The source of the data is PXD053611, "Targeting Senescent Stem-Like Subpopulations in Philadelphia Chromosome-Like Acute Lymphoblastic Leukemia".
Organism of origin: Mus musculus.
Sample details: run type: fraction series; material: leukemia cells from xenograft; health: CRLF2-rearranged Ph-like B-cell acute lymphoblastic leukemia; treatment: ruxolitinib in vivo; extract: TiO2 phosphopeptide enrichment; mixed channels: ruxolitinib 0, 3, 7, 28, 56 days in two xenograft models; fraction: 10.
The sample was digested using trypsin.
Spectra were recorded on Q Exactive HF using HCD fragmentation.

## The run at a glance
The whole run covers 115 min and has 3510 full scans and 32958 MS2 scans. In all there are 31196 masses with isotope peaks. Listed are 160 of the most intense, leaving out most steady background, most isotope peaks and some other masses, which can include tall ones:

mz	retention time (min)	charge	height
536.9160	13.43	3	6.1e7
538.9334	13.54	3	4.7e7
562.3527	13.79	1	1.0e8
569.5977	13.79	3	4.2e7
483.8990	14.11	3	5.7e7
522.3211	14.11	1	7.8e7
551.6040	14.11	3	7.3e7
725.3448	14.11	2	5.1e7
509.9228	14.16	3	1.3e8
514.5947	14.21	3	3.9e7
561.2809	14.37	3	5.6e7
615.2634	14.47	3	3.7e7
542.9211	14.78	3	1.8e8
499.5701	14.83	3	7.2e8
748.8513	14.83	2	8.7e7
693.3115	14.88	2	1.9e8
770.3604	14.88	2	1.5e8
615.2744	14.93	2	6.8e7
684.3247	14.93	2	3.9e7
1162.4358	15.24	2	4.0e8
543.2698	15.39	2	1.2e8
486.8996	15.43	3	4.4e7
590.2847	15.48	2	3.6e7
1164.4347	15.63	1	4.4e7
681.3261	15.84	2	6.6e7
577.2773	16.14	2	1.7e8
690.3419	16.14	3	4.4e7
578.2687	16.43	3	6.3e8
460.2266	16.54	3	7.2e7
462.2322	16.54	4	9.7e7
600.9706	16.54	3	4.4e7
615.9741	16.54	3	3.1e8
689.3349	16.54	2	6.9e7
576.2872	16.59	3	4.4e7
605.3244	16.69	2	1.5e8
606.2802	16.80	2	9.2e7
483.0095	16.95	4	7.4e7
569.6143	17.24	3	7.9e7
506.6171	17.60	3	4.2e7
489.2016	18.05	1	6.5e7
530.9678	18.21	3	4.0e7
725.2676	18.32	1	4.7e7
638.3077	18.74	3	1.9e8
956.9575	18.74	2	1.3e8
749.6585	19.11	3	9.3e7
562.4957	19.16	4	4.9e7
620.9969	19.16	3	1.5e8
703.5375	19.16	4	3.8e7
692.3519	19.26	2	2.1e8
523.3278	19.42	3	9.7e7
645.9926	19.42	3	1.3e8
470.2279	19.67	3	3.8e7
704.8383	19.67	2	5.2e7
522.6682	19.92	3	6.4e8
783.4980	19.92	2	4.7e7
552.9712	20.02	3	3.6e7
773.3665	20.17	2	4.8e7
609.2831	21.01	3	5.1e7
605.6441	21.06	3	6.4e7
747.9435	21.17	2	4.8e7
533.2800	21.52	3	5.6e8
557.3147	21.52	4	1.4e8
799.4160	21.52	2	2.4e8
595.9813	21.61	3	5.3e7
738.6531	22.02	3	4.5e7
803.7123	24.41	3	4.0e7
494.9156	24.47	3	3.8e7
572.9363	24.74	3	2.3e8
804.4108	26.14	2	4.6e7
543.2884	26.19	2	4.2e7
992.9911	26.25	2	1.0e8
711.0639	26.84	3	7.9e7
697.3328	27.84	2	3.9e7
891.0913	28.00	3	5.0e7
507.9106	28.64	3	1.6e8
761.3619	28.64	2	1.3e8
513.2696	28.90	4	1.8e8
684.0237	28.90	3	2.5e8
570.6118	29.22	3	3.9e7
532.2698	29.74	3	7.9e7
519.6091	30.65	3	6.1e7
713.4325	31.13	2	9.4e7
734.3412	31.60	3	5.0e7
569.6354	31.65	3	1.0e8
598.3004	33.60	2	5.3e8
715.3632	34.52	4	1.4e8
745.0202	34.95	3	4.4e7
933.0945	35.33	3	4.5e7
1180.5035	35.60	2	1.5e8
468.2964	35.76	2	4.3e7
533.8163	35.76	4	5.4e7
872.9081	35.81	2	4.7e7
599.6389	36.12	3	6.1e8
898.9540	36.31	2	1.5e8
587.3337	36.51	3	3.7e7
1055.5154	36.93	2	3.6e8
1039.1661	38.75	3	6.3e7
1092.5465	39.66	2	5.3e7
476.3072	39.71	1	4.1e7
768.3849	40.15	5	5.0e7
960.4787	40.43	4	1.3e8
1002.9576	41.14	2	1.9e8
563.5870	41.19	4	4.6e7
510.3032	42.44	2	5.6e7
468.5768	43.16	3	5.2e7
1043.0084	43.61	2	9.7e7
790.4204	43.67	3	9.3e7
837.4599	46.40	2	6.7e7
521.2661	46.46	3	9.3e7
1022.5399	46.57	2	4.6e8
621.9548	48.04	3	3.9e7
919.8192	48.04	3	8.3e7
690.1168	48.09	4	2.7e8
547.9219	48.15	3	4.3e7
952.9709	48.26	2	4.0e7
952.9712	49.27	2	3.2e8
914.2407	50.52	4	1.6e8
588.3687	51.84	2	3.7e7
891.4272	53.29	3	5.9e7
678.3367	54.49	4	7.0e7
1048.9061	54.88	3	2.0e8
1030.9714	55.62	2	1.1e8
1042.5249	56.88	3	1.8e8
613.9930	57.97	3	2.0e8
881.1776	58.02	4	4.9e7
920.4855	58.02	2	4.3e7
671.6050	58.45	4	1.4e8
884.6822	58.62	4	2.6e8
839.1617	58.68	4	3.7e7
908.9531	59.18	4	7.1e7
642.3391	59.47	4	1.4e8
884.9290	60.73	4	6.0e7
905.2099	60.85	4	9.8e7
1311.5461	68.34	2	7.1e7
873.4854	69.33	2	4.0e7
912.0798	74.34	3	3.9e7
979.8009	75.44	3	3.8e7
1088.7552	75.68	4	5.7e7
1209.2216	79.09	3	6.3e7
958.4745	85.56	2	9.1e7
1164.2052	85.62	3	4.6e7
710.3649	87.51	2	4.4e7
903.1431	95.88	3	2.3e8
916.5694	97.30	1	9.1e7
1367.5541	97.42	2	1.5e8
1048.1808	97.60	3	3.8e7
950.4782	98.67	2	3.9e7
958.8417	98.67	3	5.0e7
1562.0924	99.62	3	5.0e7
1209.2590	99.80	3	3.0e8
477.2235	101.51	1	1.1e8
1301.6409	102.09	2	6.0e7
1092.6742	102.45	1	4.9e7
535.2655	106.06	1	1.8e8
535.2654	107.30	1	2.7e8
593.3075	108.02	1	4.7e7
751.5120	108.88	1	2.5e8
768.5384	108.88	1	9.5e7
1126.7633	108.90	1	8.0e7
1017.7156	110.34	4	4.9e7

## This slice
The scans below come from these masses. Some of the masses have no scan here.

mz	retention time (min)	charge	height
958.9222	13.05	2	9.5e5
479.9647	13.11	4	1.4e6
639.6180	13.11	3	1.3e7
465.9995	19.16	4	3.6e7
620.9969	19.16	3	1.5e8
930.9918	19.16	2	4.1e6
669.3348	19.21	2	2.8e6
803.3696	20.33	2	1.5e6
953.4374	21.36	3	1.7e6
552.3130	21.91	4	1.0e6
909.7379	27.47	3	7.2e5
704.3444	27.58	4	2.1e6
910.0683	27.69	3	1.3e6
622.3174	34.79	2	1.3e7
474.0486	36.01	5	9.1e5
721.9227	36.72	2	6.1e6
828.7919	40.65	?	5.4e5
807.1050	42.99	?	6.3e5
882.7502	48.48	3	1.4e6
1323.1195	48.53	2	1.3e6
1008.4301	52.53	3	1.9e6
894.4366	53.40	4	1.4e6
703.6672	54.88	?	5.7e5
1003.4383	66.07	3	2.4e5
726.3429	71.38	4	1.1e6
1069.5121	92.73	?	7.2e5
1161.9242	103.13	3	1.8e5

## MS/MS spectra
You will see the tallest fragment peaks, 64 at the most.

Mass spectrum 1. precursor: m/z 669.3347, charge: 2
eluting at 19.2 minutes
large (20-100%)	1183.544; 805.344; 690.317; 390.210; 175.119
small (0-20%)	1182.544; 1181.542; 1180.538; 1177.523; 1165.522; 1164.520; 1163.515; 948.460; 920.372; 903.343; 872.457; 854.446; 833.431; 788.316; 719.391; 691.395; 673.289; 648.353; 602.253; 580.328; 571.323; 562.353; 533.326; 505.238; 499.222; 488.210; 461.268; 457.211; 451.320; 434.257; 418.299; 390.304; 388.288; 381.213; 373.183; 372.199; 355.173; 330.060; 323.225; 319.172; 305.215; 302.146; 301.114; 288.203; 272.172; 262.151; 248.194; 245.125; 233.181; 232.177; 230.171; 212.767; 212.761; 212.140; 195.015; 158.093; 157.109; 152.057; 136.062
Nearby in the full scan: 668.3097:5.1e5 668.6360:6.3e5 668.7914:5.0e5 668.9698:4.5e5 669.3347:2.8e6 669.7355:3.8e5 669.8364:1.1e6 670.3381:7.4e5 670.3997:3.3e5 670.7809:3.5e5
Fragment annotation: 175.119 y1 +R | 262.151 y2 +S | 319.172 y3 +G | 390.210 y4 +A | 505.238 y5 +D | 690.317 y7 +AN | 805.344 y8 +D | 920.372 y9 +D | 418.299 b1 +[TMTpro]-L | 533.326 b2 +D | 648.353 b3 +D | 719.391 b4 +A | 833.431 b5 +N | 948.460 b6 +D | 157.109 y1-H2O | 158.093 y1-NH3 | 245.125 y2-NH3 | 302.146 y3-NH3 | 372.199 y4-H2O | 373.183 y4-NH3 | 488.210 y5-NH3 | 602.253 y6-NH3 | 673.289 y7-NH3 | 788.316 y8-NH3 | 903.343 y9-NH3 | 390.304 a1 | 691.395 a4 | 301.114 DAN internal | 305.215 cleaved tag
ID: [TMTpro]-LDDANDAGSR (prob. 99%)

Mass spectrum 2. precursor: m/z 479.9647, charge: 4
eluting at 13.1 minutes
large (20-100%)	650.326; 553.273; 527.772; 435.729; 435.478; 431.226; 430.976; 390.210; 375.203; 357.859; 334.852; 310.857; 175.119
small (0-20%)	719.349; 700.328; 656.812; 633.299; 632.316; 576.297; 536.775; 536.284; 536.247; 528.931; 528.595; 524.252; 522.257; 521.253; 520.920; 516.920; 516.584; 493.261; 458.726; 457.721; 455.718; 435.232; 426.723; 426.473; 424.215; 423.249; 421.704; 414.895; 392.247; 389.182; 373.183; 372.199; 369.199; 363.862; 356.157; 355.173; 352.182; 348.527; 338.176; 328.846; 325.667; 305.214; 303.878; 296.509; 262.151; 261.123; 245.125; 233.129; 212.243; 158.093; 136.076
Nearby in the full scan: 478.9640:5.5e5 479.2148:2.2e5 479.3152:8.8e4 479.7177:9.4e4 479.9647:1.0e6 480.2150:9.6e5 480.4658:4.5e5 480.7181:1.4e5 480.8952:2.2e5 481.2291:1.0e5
Fragment annotation: 175.119 y1 +R | 262.151 y2 +S | 390.210 y3 +Q | 553.273 y4 +Y | 650.326 y5 +P | 325.667 y5++ | 392.247 b1 +[TMTpro]-S | 158.093 y1-NH3 | 245.125 y2-NH3 | 372.199 y3-H2O | 373.183 y3-NH3 | 536.247 y4-NH3 | 632.316 y5-H2O | 633.299 y5-NH3 | 719.349 y6-H3PO4 | 524.252 y9-H3PO4++ | 389.182 PYQ internal | 136.076 immonium Y | 305.214 cleaved tag
ID: [TMTpro]-SGS[Phospho]RGRDS[Phospho]PYQSR (prob. 65%); or [TMTpro]-S[Phospho]GSRGRDS[Phospho]PYQSR (prob. 35%)

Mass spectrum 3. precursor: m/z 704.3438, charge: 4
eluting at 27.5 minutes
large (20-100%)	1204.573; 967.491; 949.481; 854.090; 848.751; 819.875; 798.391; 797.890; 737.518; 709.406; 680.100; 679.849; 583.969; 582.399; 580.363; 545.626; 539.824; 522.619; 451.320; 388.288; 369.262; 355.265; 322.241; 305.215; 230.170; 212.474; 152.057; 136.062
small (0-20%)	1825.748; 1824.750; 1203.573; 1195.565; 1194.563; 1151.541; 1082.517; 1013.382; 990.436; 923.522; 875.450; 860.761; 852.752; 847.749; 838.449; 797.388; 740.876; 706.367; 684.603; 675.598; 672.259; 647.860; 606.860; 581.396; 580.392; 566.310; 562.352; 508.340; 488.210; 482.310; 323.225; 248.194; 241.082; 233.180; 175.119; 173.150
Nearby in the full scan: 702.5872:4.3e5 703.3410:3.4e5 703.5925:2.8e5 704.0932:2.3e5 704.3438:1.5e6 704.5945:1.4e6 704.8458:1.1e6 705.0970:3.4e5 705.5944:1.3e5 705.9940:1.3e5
Fragment annotation: 451.320 y1 +K[TMTpro] | 580.363 y2 +E | 709.406 y3 +E | 838.449 y4 +E | 967.491 y5 +E | 1082.517 y6 +D | 737.518 b1 +[TMTpro]-K[TMTpro] | 369.262 b1++ | 482.310 b3++ +PE | 539.824 b4++ +D | 647.860 b6++ +SE | 522.619 b8+++ +RD | 562.352 y2-H2O | 949.481 y5-H2O | 1151.541 y7-H3PO4 | 819.875 y11-H3PO4++ | 990.436 y14-H3PO4++ | 875.450 b10-H3PO4++ | 679.849 precursor-H3PO4++++ | 488.210 DSER internal | 305.215 cleaved tag | 680.100 precursor-H3PO4++++ 13C
ID: [TMTpro]-K[TMTpro]PEDSERDS[Phospho]DEEEEK[TMTpro] (prob. 95%)

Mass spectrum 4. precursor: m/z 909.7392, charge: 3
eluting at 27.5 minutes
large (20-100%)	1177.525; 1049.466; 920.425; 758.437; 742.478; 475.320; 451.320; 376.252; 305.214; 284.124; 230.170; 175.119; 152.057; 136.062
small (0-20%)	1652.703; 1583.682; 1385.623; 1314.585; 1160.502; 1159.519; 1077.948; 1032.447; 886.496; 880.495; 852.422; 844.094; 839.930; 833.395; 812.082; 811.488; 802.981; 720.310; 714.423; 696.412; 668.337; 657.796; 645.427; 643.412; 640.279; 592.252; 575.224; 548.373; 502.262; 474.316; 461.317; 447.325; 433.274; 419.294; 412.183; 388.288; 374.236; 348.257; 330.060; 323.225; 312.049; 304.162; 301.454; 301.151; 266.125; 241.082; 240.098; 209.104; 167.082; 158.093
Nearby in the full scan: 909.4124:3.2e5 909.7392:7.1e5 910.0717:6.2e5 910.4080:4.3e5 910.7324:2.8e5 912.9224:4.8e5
Fragment annotation: 175.119 y1 +R | 304.162 y2 +E | 592.252 y4 +C[Carbamidomethyl]Q | 720.310 y5 +Q | 833.395 y6 +I | 920.425 y7 +S | 1049.466 y8 +E | 1177.525 y9 +Q | 1314.585 y10 +H | 657.796 y10++ | 1385.623 y11 +A | 376.252 b1 +[TMTpro]-A | 475.320 b2 +V | 643.412 b4 +PA | 758.437 b5 +D | 886.496 b6 +Q | 158.093 y1-NH3 | 575.224 y4-NH3 | 1032.447 y8-NH3 | 1159.519 y9-H2O | 1160.502 y9-NH3 | 1583.682 y13-H3PO4 | 1077.948 y18-H3PO4++ | 348.257 a1 | 447.325 a2 | 209.104 AH internal | 266.125 HQ internal | 284.124 PAD internal | 412.183 PADQ internal | 305.214 cleaved tag
ID: [TMTpro]-AVPADQC[Carbamidomethyl]S[Phospho]EAHQESIQC[Carbamidomethyl]QER (prob. 90%)

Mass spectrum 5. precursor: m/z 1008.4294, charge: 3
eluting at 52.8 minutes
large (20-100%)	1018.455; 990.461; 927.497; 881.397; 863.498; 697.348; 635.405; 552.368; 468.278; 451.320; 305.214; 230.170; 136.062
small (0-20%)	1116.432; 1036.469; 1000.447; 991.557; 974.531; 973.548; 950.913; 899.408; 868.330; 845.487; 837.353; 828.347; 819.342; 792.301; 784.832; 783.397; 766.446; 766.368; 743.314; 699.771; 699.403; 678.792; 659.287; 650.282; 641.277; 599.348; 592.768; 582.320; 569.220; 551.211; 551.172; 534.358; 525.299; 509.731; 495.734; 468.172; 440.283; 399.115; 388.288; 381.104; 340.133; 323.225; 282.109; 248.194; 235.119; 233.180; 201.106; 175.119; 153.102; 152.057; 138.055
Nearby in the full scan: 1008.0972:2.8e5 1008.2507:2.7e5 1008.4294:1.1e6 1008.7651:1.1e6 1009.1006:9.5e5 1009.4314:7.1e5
Fragment annotation: 451.320 y1 +K[TMTpro] | 552.368 y2 +T | 699.403 y3 +M[Oxidation] | 927.497 y5 +PM | 468.278 b1 +[TMTpro]-Y | 525.299 b2 +G | 582.320 b3 +G | 697.348 b4 +D | 1116.432 b7 +S[Phospho]DH | 534.358 y2-H2O | 635.405 y3-CH4SO | 766.446 y4-CH4SO | 863.498 y5-CH4SO | 991.557 y6-CH4SO | 766.368 b5-H3PO4 | 881.397 b6-H3PO4 | 1018.455 b7-H3PO4 | 509.731 b7-H3PO4++ | 659.287 b10-H3PO4++ | 792.301 b12-H2O++ | 440.283 a1 | 305.214 cleaved tag
ID: [TMTpro]-YGGDS[Phospho]DHPSDGETS[Phospho]VQPMM[Oxidation]TK[TMTpro] (prob. 40%); or [TMTpro]-YGGDS[Phospho]DHPS[Phospho]DGETSVQPMM[Oxidation]TK[TMTpro] (prob. 30%); or [TMTpro]-YGGDS[Phospho]DHPSDGET[Phospho]SVQPMM[Oxidation]TK[TMTpro] (prob. 20%)

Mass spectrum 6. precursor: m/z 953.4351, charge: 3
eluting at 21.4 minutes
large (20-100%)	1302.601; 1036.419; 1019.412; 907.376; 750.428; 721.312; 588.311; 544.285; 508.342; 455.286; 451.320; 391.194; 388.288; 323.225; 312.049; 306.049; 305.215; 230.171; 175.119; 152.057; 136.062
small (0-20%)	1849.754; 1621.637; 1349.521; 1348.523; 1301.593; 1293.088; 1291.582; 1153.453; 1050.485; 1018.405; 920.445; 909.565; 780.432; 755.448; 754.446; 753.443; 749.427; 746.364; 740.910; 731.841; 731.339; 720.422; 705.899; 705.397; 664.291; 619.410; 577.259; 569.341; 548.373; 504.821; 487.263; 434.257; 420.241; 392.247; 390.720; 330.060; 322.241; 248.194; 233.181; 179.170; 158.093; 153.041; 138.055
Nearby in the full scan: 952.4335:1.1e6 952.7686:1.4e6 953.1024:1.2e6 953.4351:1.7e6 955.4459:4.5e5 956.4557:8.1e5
Fragment annotation: none
ID: unidentified

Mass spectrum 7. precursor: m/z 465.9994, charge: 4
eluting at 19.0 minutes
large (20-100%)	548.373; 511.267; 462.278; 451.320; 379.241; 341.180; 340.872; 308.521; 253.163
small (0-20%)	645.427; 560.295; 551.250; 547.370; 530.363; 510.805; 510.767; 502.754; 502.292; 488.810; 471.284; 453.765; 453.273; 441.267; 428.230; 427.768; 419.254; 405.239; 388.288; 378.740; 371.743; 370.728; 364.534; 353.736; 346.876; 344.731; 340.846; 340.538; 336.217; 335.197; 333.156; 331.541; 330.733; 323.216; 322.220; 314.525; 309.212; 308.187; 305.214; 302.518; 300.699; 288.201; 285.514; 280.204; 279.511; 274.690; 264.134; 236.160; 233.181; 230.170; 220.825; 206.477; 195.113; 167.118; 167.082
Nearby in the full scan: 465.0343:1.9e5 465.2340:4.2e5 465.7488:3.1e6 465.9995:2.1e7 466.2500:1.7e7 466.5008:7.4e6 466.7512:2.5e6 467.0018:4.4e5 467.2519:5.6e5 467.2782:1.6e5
Fragment annotation: 451.320 y1 +K[TMTpro] | 548.373 y2 +P | 274.690 y2++ | 645.427 y3 +P | 323.216 y3++ | 371.743 y4++ +P | 309.212 b2++ +[TMTpro]-RR | 206.477 b2+++ | 344.731 b3++ +A | 428.230 b4++ +S[Phospho] | 530.363 y2-H2O | 300.699 b2-NH3++ | 336.217 b3-NH3++ | 379.241 b4-H3PO4++ | 427.768 b5-H3PO4++ | 511.267 b6-H3PO4++ | 551.250 b6-H2O++ | 167.118 PP-CO internal | 195.113 PP internal | 305.214 cleaved tag
ID: [TMTpro]-RRAS[Phospho]PS[Phospho]PPPK[TMTpro] (prob. 99%)

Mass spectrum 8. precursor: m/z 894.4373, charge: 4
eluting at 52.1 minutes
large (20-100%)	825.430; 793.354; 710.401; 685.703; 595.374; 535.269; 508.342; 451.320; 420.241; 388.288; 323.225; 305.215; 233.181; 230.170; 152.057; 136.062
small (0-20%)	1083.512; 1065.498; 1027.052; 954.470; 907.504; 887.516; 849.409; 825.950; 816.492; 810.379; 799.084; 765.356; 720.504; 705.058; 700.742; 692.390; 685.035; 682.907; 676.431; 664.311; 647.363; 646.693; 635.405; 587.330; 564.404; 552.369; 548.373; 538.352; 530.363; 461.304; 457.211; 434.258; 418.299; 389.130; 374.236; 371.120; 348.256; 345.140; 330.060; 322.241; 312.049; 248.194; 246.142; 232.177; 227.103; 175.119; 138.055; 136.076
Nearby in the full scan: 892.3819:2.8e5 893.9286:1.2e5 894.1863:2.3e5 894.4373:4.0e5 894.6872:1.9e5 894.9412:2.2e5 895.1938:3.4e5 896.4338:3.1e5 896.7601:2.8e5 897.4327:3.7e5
Fragment annotation: none
ID: unassigned

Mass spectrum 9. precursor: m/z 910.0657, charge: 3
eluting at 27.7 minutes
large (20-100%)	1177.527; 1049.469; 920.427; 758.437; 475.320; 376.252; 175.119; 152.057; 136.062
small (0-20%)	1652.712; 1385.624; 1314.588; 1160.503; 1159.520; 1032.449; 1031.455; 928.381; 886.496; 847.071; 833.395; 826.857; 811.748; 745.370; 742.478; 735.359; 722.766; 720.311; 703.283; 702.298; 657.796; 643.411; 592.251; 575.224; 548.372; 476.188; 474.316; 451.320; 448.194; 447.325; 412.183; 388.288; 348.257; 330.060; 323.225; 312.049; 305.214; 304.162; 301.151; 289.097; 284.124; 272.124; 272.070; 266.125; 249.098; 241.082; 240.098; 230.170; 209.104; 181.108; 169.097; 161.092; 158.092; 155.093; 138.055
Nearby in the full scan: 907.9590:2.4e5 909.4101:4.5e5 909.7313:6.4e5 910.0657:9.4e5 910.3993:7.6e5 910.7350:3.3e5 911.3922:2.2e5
Fragment annotation: 175.119 y1 +R | 304.162 y2 +E | 592.251 y4 +C[Carbamidomethyl]Q | 720.311 y5 +Q | 833.395 y6 +I | 920.427 y7 +S | 1049.469 y8 +E | 1177.527 y9 +Q | 1314.588 y10 +H | 657.796 y10++ | 1385.624 y11 +A | 376.252 b1 +[TMTpro]-A | 475.320 b2 +V | 643.411 b4 +PA | 758.437 b5 +D | 886.496 b6 +Q | 158.092 y1-NH3 | 575.224 y4-NH3 | 702.298 y5-H2O | 703.283 y5-NH3 | 1031.455 y8-H2O | 1032.449 y8-NH3 | 1159.520 y9-H2O | 1160.503 y9-NH3 | 348.257 a1 | 447.325 a2 | 169.097 PA internal | 181.108 AH-CO internal | 209.104 AH internal | 266.125 HQ internal | 284.124 PAD internal | 289.097 QC[Carbamidomethyl] internal | 412.183 PADQ internal | 305.214 cleaved tag
ID: [TMTpro]-AVPADQC[Carbamidomethyl]S[Phospho]EAHQESIQC[Carbamidomethyl]QER at M+1 (prob. 99%)

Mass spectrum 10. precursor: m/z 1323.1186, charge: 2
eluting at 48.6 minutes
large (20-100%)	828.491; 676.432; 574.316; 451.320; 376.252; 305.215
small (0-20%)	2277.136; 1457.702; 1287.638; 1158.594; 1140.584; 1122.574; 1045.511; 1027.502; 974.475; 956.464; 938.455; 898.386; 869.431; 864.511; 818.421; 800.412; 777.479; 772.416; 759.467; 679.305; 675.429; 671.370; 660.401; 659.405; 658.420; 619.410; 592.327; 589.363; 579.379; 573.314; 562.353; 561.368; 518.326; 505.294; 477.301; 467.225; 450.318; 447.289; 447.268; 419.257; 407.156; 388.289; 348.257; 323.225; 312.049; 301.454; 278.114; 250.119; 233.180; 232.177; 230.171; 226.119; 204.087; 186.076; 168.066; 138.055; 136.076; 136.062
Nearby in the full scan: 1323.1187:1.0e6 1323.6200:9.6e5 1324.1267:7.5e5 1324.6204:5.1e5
Fragment annotation: 451.320 y1 +K[TMTpro] | 579.379 y2 +Q | 676.432 y3 +P | 777.479 y4 +T | 864.511 y5 +S | 376.252 b1 +[TMTpro]-A | 505.294 b2 +E | 898.386 b5 +S[Phospho]PE | 561.368 y2-H2O | 562.353 y2-NH3 | 658.420 y3-H2O | 659.405 y3-NH3 | 759.467 y4-H2O | 574.316 b3-H3PO4 | 671.370 b4-H3PO4 | 800.412 b5-H3PO4 | 1158.594 b9-H3PO4 | 1287.638 b10-H3PO4 | 348.257 a1 | 477.301 a2 | 226.119 PQ internal | 305.215 cleaved tag
ID: [TMTpro]-AES[Phospho]PETSAVES[Phospho]TQSTPQK[TMTpro] (prob. 50%); or [TMTpro]-AES[Phospho]PETSAVEST[Phospho]QSTPQK[TMTpro] (prob. 30%)

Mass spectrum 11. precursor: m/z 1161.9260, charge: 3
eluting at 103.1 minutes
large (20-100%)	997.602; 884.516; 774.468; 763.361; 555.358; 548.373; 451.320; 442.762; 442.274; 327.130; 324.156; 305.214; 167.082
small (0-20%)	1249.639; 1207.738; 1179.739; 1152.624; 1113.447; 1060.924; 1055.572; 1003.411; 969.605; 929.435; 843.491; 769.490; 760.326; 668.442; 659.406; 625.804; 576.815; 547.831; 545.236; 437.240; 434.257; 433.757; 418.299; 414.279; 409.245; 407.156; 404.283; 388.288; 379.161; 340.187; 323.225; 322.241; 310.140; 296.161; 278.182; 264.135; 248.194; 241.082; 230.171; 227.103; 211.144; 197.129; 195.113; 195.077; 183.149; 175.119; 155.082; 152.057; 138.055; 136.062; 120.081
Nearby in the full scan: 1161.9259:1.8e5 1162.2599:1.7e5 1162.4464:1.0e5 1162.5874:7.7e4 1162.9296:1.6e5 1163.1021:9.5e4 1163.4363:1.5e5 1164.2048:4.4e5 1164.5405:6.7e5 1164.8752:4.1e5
Fragment annotation: 451.320 y1 +K[TMTpro] | 548.373 y2 +P | 774.468 y4 +PE | 625.804 y8++ | 442.274 b1 +[TMTpro]-H | 555.358 b2 +L | 278.182 b2++ | 668.442 b3 +L | 769.490 b4 +T | 884.516 b5 +D | 442.762 b5++ | 997.602 b6 +L | 547.831 b7++ +P | 1207.738 b8 +L | 659.406 y3-H2O | 843.491 y5-H3PO4 | 1055.572 y7-H3PO4 | 1152.624 y8-H3PO4 | 576.815 y8-H3PO4++ | 433.757 b5-H2O++ | 414.279 a1 | 969.605 a6 | 1179.739 a8 | 155.082 PG internal | 183.149 LP-CO internal | 195.113 PP internal | 211.144 LP internal | 227.103 PE internal | 310.140 PPD internal | 324.156 PPE internal | 327.130 PGGD internal | 340.187 PEL internal | 437.240 LPPE internal | 305.214 cleaved tag
ID: [TMTpro]-HLLTDLPLPPELPGGDPS[Phospho]PPDS[Phospho]PEPK[TMTpro] (prob. 90%)

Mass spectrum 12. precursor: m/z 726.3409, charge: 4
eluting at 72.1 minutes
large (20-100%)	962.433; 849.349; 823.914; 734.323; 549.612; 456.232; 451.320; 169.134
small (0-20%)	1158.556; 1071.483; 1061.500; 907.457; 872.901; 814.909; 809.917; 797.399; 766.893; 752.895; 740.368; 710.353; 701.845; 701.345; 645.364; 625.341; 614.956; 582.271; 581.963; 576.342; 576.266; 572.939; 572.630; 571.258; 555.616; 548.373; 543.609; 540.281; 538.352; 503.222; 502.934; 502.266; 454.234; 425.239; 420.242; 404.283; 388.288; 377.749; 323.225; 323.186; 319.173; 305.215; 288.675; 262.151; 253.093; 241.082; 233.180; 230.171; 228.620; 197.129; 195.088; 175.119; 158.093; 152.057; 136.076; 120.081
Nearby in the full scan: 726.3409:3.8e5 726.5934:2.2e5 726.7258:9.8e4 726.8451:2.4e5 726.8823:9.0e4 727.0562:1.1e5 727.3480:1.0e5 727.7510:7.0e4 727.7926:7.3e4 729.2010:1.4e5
Fragment annotation: 175.119 y1 +R | 262.151 y2 +S | 319.173 y3 +G | 456.232 y4 +H | 228.620 y4++ | 571.258 y5 +D | 734.323 y6 +Y | 849.349 y7 +D | 962.433 y8 +L | 1061.500 y9 +V | 1158.556 y10 +P | 576.342 b2 +[TMTpro]-RD | 288.675 b2++ | 503.222 b5++ +S[Phospho]FD | 872.901 b12++ | 582.271 b12+++ | 158.093 y1-NH3 | 645.364 b3-H3PO4 | 323.186 b3-H3PO4++ | 907.457 b5-H3PO4 | 454.234 b5-H3PO4++ | 710.353 b10-H3PO4++ | 766.893 b11-H3PO4++ | 823.914 b12-H3PO4++ | 701.845 precursor-H3PO4++++ | 169.134 PV-CO internal | 195.088 HG internal | 197.129 PV internal | 253.093 DH internal | 425.239 PVLD internal | 120.081 immonium F | 136.076 immonium Y | 305.215 cleaved tag
ID: [TMTpro]-RDS[Phospho]FDDRGPSLNPVLDYDHGSR (prob. 99%)

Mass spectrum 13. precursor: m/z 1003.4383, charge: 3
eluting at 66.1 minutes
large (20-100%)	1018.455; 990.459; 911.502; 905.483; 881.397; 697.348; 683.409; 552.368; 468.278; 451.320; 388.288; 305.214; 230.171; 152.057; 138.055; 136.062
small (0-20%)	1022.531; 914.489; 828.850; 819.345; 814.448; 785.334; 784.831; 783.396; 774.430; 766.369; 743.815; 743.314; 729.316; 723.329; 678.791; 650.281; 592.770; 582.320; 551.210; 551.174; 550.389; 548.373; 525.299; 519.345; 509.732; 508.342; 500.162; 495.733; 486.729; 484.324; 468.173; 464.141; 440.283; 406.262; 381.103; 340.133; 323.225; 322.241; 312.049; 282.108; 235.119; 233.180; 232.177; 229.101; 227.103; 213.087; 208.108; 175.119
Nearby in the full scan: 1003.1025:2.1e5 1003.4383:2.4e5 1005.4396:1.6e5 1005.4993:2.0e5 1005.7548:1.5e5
Fragment annotation: 451.320 y1 +K[TMTpro] | 552.368 y2 +T | 683.409 y3 +M | 814.448 y4 +M | 911.502 y5 +P | 468.278 b1 +[TMTpro]-Y | 525.299 b2 +G | 582.320 b3 +G | 697.348 b4 +D | 1022.531 y6-NH3 | 766.369 b5-H3PO4 | 881.397 b6-H3PO4 | 1018.455 b7-H3PO4 | 509.732 b7-H3PO4++ | 440.283 a1 | 229.101 PM internal | 235.119 HP internal | 305.214 cleaved tag
ID: [TMTpro]-YGGDS[Phospho]DHPS[Phospho]DGETSVQPMMTK[TMTpro] at M+1 (prob. 45%); or [TMTpro]-YGGDS[Phospho]DHPSDGETS[Phospho]VQPMMTK[TMTpro] at M+1 (prob. 25%); or [TMTpro]-YGGDS[Phospho]DHPSDGET[Phospho]SVQPMMTK[TMTpro] at M+1 (prob. 20%)

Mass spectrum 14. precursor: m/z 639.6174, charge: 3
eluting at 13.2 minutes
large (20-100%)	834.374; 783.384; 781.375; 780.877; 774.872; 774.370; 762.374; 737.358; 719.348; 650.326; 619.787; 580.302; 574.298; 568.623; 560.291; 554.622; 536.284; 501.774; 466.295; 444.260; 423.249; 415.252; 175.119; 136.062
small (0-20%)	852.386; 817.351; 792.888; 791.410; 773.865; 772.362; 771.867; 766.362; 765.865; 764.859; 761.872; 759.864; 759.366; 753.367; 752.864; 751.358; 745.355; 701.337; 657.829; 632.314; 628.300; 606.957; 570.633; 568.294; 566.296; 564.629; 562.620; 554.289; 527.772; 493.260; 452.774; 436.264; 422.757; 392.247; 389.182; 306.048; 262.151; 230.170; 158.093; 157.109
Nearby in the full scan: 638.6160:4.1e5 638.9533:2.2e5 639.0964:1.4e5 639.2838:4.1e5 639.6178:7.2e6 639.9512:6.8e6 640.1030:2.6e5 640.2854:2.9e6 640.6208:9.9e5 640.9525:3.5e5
Fragment annotation: 175.119 y1 +R | 262.151 y2 +S | 650.326 y5 +PYQ | 392.247 b1 +[TMTpro]-S | 772.362 b4 +GS[Phospho]R | 157.109 y1-H2O | 158.093 y1-NH3 | 632.314 y5-H2O | 719.348 y6-H3PO4 | 834.374 y7-H3PO4 | 444.260 b6-H3PO4++ | 501.774 b7-H3PO4++ | 606.957 precursor-H3PO4+++ | 389.182 PYQ internal
ID: [TMTpro]-SGS[Phospho]RGRDS[Phospho]PYQSR (prob. 90%); or [TMTpro]-S[Phospho]GSRGRDS[Phospho]PYQSR (prob. 5%)

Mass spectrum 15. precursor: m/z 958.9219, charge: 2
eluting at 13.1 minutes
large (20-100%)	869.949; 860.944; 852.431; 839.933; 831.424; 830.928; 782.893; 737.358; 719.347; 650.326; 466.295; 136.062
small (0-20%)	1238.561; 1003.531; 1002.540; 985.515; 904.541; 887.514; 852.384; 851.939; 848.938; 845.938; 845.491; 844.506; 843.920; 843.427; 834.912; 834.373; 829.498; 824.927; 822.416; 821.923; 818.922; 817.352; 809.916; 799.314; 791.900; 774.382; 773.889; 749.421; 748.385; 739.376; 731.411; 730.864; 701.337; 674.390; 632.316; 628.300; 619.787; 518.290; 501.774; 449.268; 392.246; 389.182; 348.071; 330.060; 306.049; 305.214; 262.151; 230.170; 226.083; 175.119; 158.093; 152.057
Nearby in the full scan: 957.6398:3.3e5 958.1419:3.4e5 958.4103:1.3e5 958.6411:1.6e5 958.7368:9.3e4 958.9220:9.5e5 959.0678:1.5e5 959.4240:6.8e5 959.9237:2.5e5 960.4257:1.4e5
Same neutral mass as scan 14, in a different charge state and at about the same time. Shared peaks include scan 14's b1, y1, y2 and y5.
Fragment annotation: 175.119 y1 +R | 262.151 y2 +S | 650.326 y5 +PYQ | 392.246 b1 +[TMTpro]-S | 449.268 b2 +G | 158.093 y1-NH3 | 632.316 y5-H2O | 719.347 y6-H3PO4 | 799.314 y6-H2O | 834.373 y7-H3PO4 | 518.290 b3-H3PO4 | 674.390 b4-H3PO4 | 731.411 b5-H3PO4 | 887.514 b6-H3PO4 | 1002.540 b7-H3PO4 | 501.774 b7-H3PO4++ | 389.182 PYQ internal | 305.214 cleaved tag
ID: [TMTpro]-SGS[Phospho]RGRDS[Phospho]PYQSR (prob. 95%)

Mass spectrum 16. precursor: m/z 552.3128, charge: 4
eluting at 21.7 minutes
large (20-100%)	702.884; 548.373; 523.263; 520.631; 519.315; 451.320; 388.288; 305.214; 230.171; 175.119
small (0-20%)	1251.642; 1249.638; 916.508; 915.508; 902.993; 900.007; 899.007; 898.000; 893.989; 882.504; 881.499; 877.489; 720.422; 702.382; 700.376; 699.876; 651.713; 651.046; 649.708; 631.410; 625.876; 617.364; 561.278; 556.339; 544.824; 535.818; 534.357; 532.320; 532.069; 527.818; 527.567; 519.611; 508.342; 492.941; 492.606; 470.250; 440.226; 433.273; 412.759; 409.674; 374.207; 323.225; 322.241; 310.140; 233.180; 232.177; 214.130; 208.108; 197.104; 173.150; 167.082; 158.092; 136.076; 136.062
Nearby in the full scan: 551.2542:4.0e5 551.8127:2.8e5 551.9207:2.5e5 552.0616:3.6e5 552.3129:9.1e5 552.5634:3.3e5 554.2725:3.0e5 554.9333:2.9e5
Fragment annotation: 451.320 y1 +K[TMTpro] | 548.373 y2 +P | 433.273 b1 +[TMTpro]-Q | 519.315 b4++ +K[TMTpro]GD | 625.876 b6++ +GR | 631.410 y3-H3PO4 | 535.818 y7-H3PO4++ | 617.364 b6-NH3++ | 527.567 precursor-H3PO4++++ | 440.226 GRPE internal | 305.214 cleaved tag | 527.818 precursor-H3PO4++++ 13C
ID: [TMTpro]-QK[TMTpro]GDGRPET[Phospho]PK[TMTpro] at M+1 (prob. 99%)

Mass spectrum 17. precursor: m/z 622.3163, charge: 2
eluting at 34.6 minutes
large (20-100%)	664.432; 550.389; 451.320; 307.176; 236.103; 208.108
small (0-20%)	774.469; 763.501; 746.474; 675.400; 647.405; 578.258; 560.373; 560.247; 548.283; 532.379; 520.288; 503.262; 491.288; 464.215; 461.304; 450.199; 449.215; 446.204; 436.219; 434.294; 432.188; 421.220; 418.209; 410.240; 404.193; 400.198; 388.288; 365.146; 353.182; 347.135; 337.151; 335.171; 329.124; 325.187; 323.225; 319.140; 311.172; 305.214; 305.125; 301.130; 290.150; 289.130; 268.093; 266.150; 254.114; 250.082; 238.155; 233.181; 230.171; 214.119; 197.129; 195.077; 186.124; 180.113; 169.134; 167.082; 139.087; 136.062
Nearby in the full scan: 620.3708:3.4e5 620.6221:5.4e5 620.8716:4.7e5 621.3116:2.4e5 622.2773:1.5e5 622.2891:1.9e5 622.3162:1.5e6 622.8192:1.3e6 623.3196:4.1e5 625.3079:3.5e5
Fragment annotation: 451.320 y1 +K[TMTpro] | 550.389 y2 +V | 664.432 y3 +N | 763.501 y4 +V | 434.294 y1-NH3 | 532.379 y2-H2O | 647.405 y3-NH3 | 746.474 y4-NH3 | 311.172 PVN internal | 410.240 PVNV internal | 305.214 cleaved tag
ID: [Acetyl]-SSS[Phospho]PVNVK[TMTpro] (prob. 80%); or [Acetyl]-SS[Phospho]SPVNVK[TMTpro] (prob. 15%)

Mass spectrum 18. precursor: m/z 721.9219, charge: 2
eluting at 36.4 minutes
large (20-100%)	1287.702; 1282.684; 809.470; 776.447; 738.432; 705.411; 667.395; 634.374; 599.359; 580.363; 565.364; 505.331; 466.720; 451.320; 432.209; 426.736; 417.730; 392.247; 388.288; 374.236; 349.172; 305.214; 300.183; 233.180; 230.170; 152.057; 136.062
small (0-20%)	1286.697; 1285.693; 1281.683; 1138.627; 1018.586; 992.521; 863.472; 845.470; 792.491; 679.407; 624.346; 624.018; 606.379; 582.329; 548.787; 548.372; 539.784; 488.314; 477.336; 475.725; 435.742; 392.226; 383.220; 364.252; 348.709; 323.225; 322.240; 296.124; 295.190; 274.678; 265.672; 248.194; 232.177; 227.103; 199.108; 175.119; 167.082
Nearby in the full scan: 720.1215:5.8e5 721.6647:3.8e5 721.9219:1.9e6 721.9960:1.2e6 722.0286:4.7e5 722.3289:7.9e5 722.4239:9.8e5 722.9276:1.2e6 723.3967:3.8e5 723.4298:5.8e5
Fragment annotation: 451.320 y1 +K[TMTpro] | 580.363 y2 +E | 667.395 y3 +S | 738.432 y4 +A | 809.470 y5 +A | 392.247 b1 +[TMTpro]-S | 505.331 b2 +L | 634.374 b3 +E | 705.411 b4 +A | 776.447 b5 +A | 863.472 b6 +S | 992.521 b7 +E | 845.470 b6-H2O | 364.252 a1 | 477.336 a2 | 606.379 a3 | 305.214 cleaved tag
ID: [TMTpro]-SLEAASEK[TMTpro] (prob. 99%)

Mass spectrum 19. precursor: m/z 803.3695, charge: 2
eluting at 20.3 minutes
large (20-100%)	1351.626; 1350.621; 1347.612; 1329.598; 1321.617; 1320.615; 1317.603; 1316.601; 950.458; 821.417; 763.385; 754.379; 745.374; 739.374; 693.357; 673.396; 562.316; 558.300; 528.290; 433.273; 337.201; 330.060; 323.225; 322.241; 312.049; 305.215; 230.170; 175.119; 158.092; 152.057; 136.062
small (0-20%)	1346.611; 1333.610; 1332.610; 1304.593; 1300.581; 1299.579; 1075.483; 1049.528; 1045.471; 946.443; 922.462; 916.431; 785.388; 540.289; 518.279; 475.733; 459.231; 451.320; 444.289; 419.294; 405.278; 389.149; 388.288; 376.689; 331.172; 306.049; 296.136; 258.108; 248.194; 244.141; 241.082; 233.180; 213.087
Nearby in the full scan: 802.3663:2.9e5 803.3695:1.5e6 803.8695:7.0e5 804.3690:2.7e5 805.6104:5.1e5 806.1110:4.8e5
Fragment annotation: 175.119 y1 +R | 433.273 b1 +[TMTpro]-Q | 562.316 b2 +E | 693.357 b3 +M | 821.417 b4 +Q | 950.458 b5 +E | 1049.528 b6 +V | 158.092 y1-NH3 | 244.141 y2-H3PO4 | 331.172 y3-H3PO4 | 459.231 y4-H3PO4 | 558.300 y5-H3PO4 | 946.443 y8-H3PO4 | 1075.483 y9-H3PO4 | 405.278 a1 | 922.462 a5 | 754.379 precursor-H3PO4++ | 389.149 EMQ internal | 305.215 cleaved tag
ID: [TMTpro]-QEMQEVQSS[Phospho]R (prob. 95%); or [TMTpro]-QEMQEVQS[Phospho]SR (prob. 5%)

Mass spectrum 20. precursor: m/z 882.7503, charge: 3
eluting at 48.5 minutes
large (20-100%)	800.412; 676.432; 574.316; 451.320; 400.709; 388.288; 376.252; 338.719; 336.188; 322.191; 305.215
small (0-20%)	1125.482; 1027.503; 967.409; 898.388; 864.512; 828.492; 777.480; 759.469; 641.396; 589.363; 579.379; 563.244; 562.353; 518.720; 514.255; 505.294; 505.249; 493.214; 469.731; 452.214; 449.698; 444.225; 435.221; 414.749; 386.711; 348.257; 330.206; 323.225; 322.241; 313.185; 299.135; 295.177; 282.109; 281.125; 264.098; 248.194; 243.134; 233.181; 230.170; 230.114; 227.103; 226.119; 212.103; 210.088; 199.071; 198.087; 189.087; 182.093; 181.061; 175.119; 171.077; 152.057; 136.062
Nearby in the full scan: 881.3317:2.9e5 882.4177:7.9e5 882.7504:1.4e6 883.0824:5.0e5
Fragment annotation: 451.320 y1 +K[TMTpro] | 579.379 y2 +Q | 676.432 y3 +P | 338.719 y3++ | 777.480 y4 +T | 864.512 y5 +S | 376.252 b1 +[TMTpro]-A | 505.294 b2 +E | 898.388 b5 +S[Phospho]PE | 562.353 y2-NH3 | 330.206 y3-NH3++ | 759.469 y4-H2O | 574.316 b3-H3PO4 | 800.412 b5-H3PO4 | 348.257 a1 | 171.077 ST-H2O internal | 189.087 ST internal | 212.103 TQ-H2O internal | 226.119 PQ internal | 227.103 PE internal | 230.114 TQ internal | 305.215 cleaved tag
ID: [TMTpro]-AES[Phospho]PETS[Phospho]AVESTQSTPQK[TMTpro] at M+1 (prob. 45%); or [TMTpro]-AES[Phospho]PETSAVES[Phospho]TQSTPQK[TMTpro] at M+1 (prob. 20%); or [TMTpro]-AES[Phospho]PET[Phospho]SAVESTQSTPQK[TMTpro] at M+1 (prob. 20%); or [TMTpro]-AES[Phospho]PETSAVEST[Phospho]QSTPQK[TMTpro] at M+1 (prob. 10%)

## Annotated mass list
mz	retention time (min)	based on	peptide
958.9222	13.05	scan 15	[TMTpro]-SGS[Phospho]RGRDS[Phospho]PYQSR
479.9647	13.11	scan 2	[TMTpro]-SGS[Phospho]RGRDS[Phospho]PYQSR (site uncertain)
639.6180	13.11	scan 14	[TMTpro]-SGS[Phospho]RGRDS[Phospho]PYQSR (site uncertain)
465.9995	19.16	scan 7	[TMTpro]-RRAS[Phospho]PS[Phospho]PPPK[TMTpro]
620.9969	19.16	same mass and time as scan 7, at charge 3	[TMTpro]-RRAS[Phospho]PS[Phospho]PPPK[TMTpro]
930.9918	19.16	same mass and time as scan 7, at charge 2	[TMTpro]-RRAS[Phospho]PS[Phospho]PPPK[TMTpro]
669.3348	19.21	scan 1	[TMTpro]-LDDANDAGSR
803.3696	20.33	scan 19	[TMTpro]-QEMQEVQSS[Phospho]R (site uncertain)
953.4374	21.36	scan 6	unlabelled
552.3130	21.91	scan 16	[TMTpro]-QK[TMTpro]GDGRPET[Phospho]PK[TMTpro] at M+1
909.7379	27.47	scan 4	[TMTpro]-AVPADQC[Carbamidomethyl]S[Phospho]EAHQESIQC[Carbamidomethyl]QER
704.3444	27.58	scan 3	[TMTpro]-K[TMTpro]PEDSERDS[Phospho]DEEEEK[TMTpro]
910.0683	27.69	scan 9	[TMTpro]-AVPADQC[Carbamidomethyl]S[Phospho]EAHQESIQC[Carbamidomethyl]QER at M+1
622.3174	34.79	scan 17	[Acetyl]-SSS[Phospho]PVNVK[TMTpro] (site uncertain)
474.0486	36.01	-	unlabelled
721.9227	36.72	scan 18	[TMTpro]-SLEAASEK[TMTpro]
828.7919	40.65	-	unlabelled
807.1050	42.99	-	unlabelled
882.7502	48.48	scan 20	[TMTpro]-AES[Phospho]PETS[Phospho]AVESTQSTPQK[TMTpro] at M+1 (site uncertain)
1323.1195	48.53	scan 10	[TMTpro]-AES[Phospho]PETSAVES[Phospho]TQSTPQK[TMTpro] (site uncertain)
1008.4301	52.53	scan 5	[TMTpro]-YGGDS[Phospho]DHPSDGETS[Phospho]VQPMM[Oxidation]TK[TMTpro] (site uncertain)
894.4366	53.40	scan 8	unlabelled
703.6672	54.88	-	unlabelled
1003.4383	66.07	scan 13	[TMTpro]-YGGDS[Phospho]DHPS[Phospho]DGETSVQPMMTK[TMTpro] at M+1 (site uncertain)
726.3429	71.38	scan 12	[TMTpro]-RDS[Phospho]FDDRGPSLNPVLDYDHGSR
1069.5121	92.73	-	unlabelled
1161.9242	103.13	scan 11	[TMTpro]-HLLTDLPLPPELPGGDPS[Phospho]PPDS[Phospho]PEPK[TMTpro]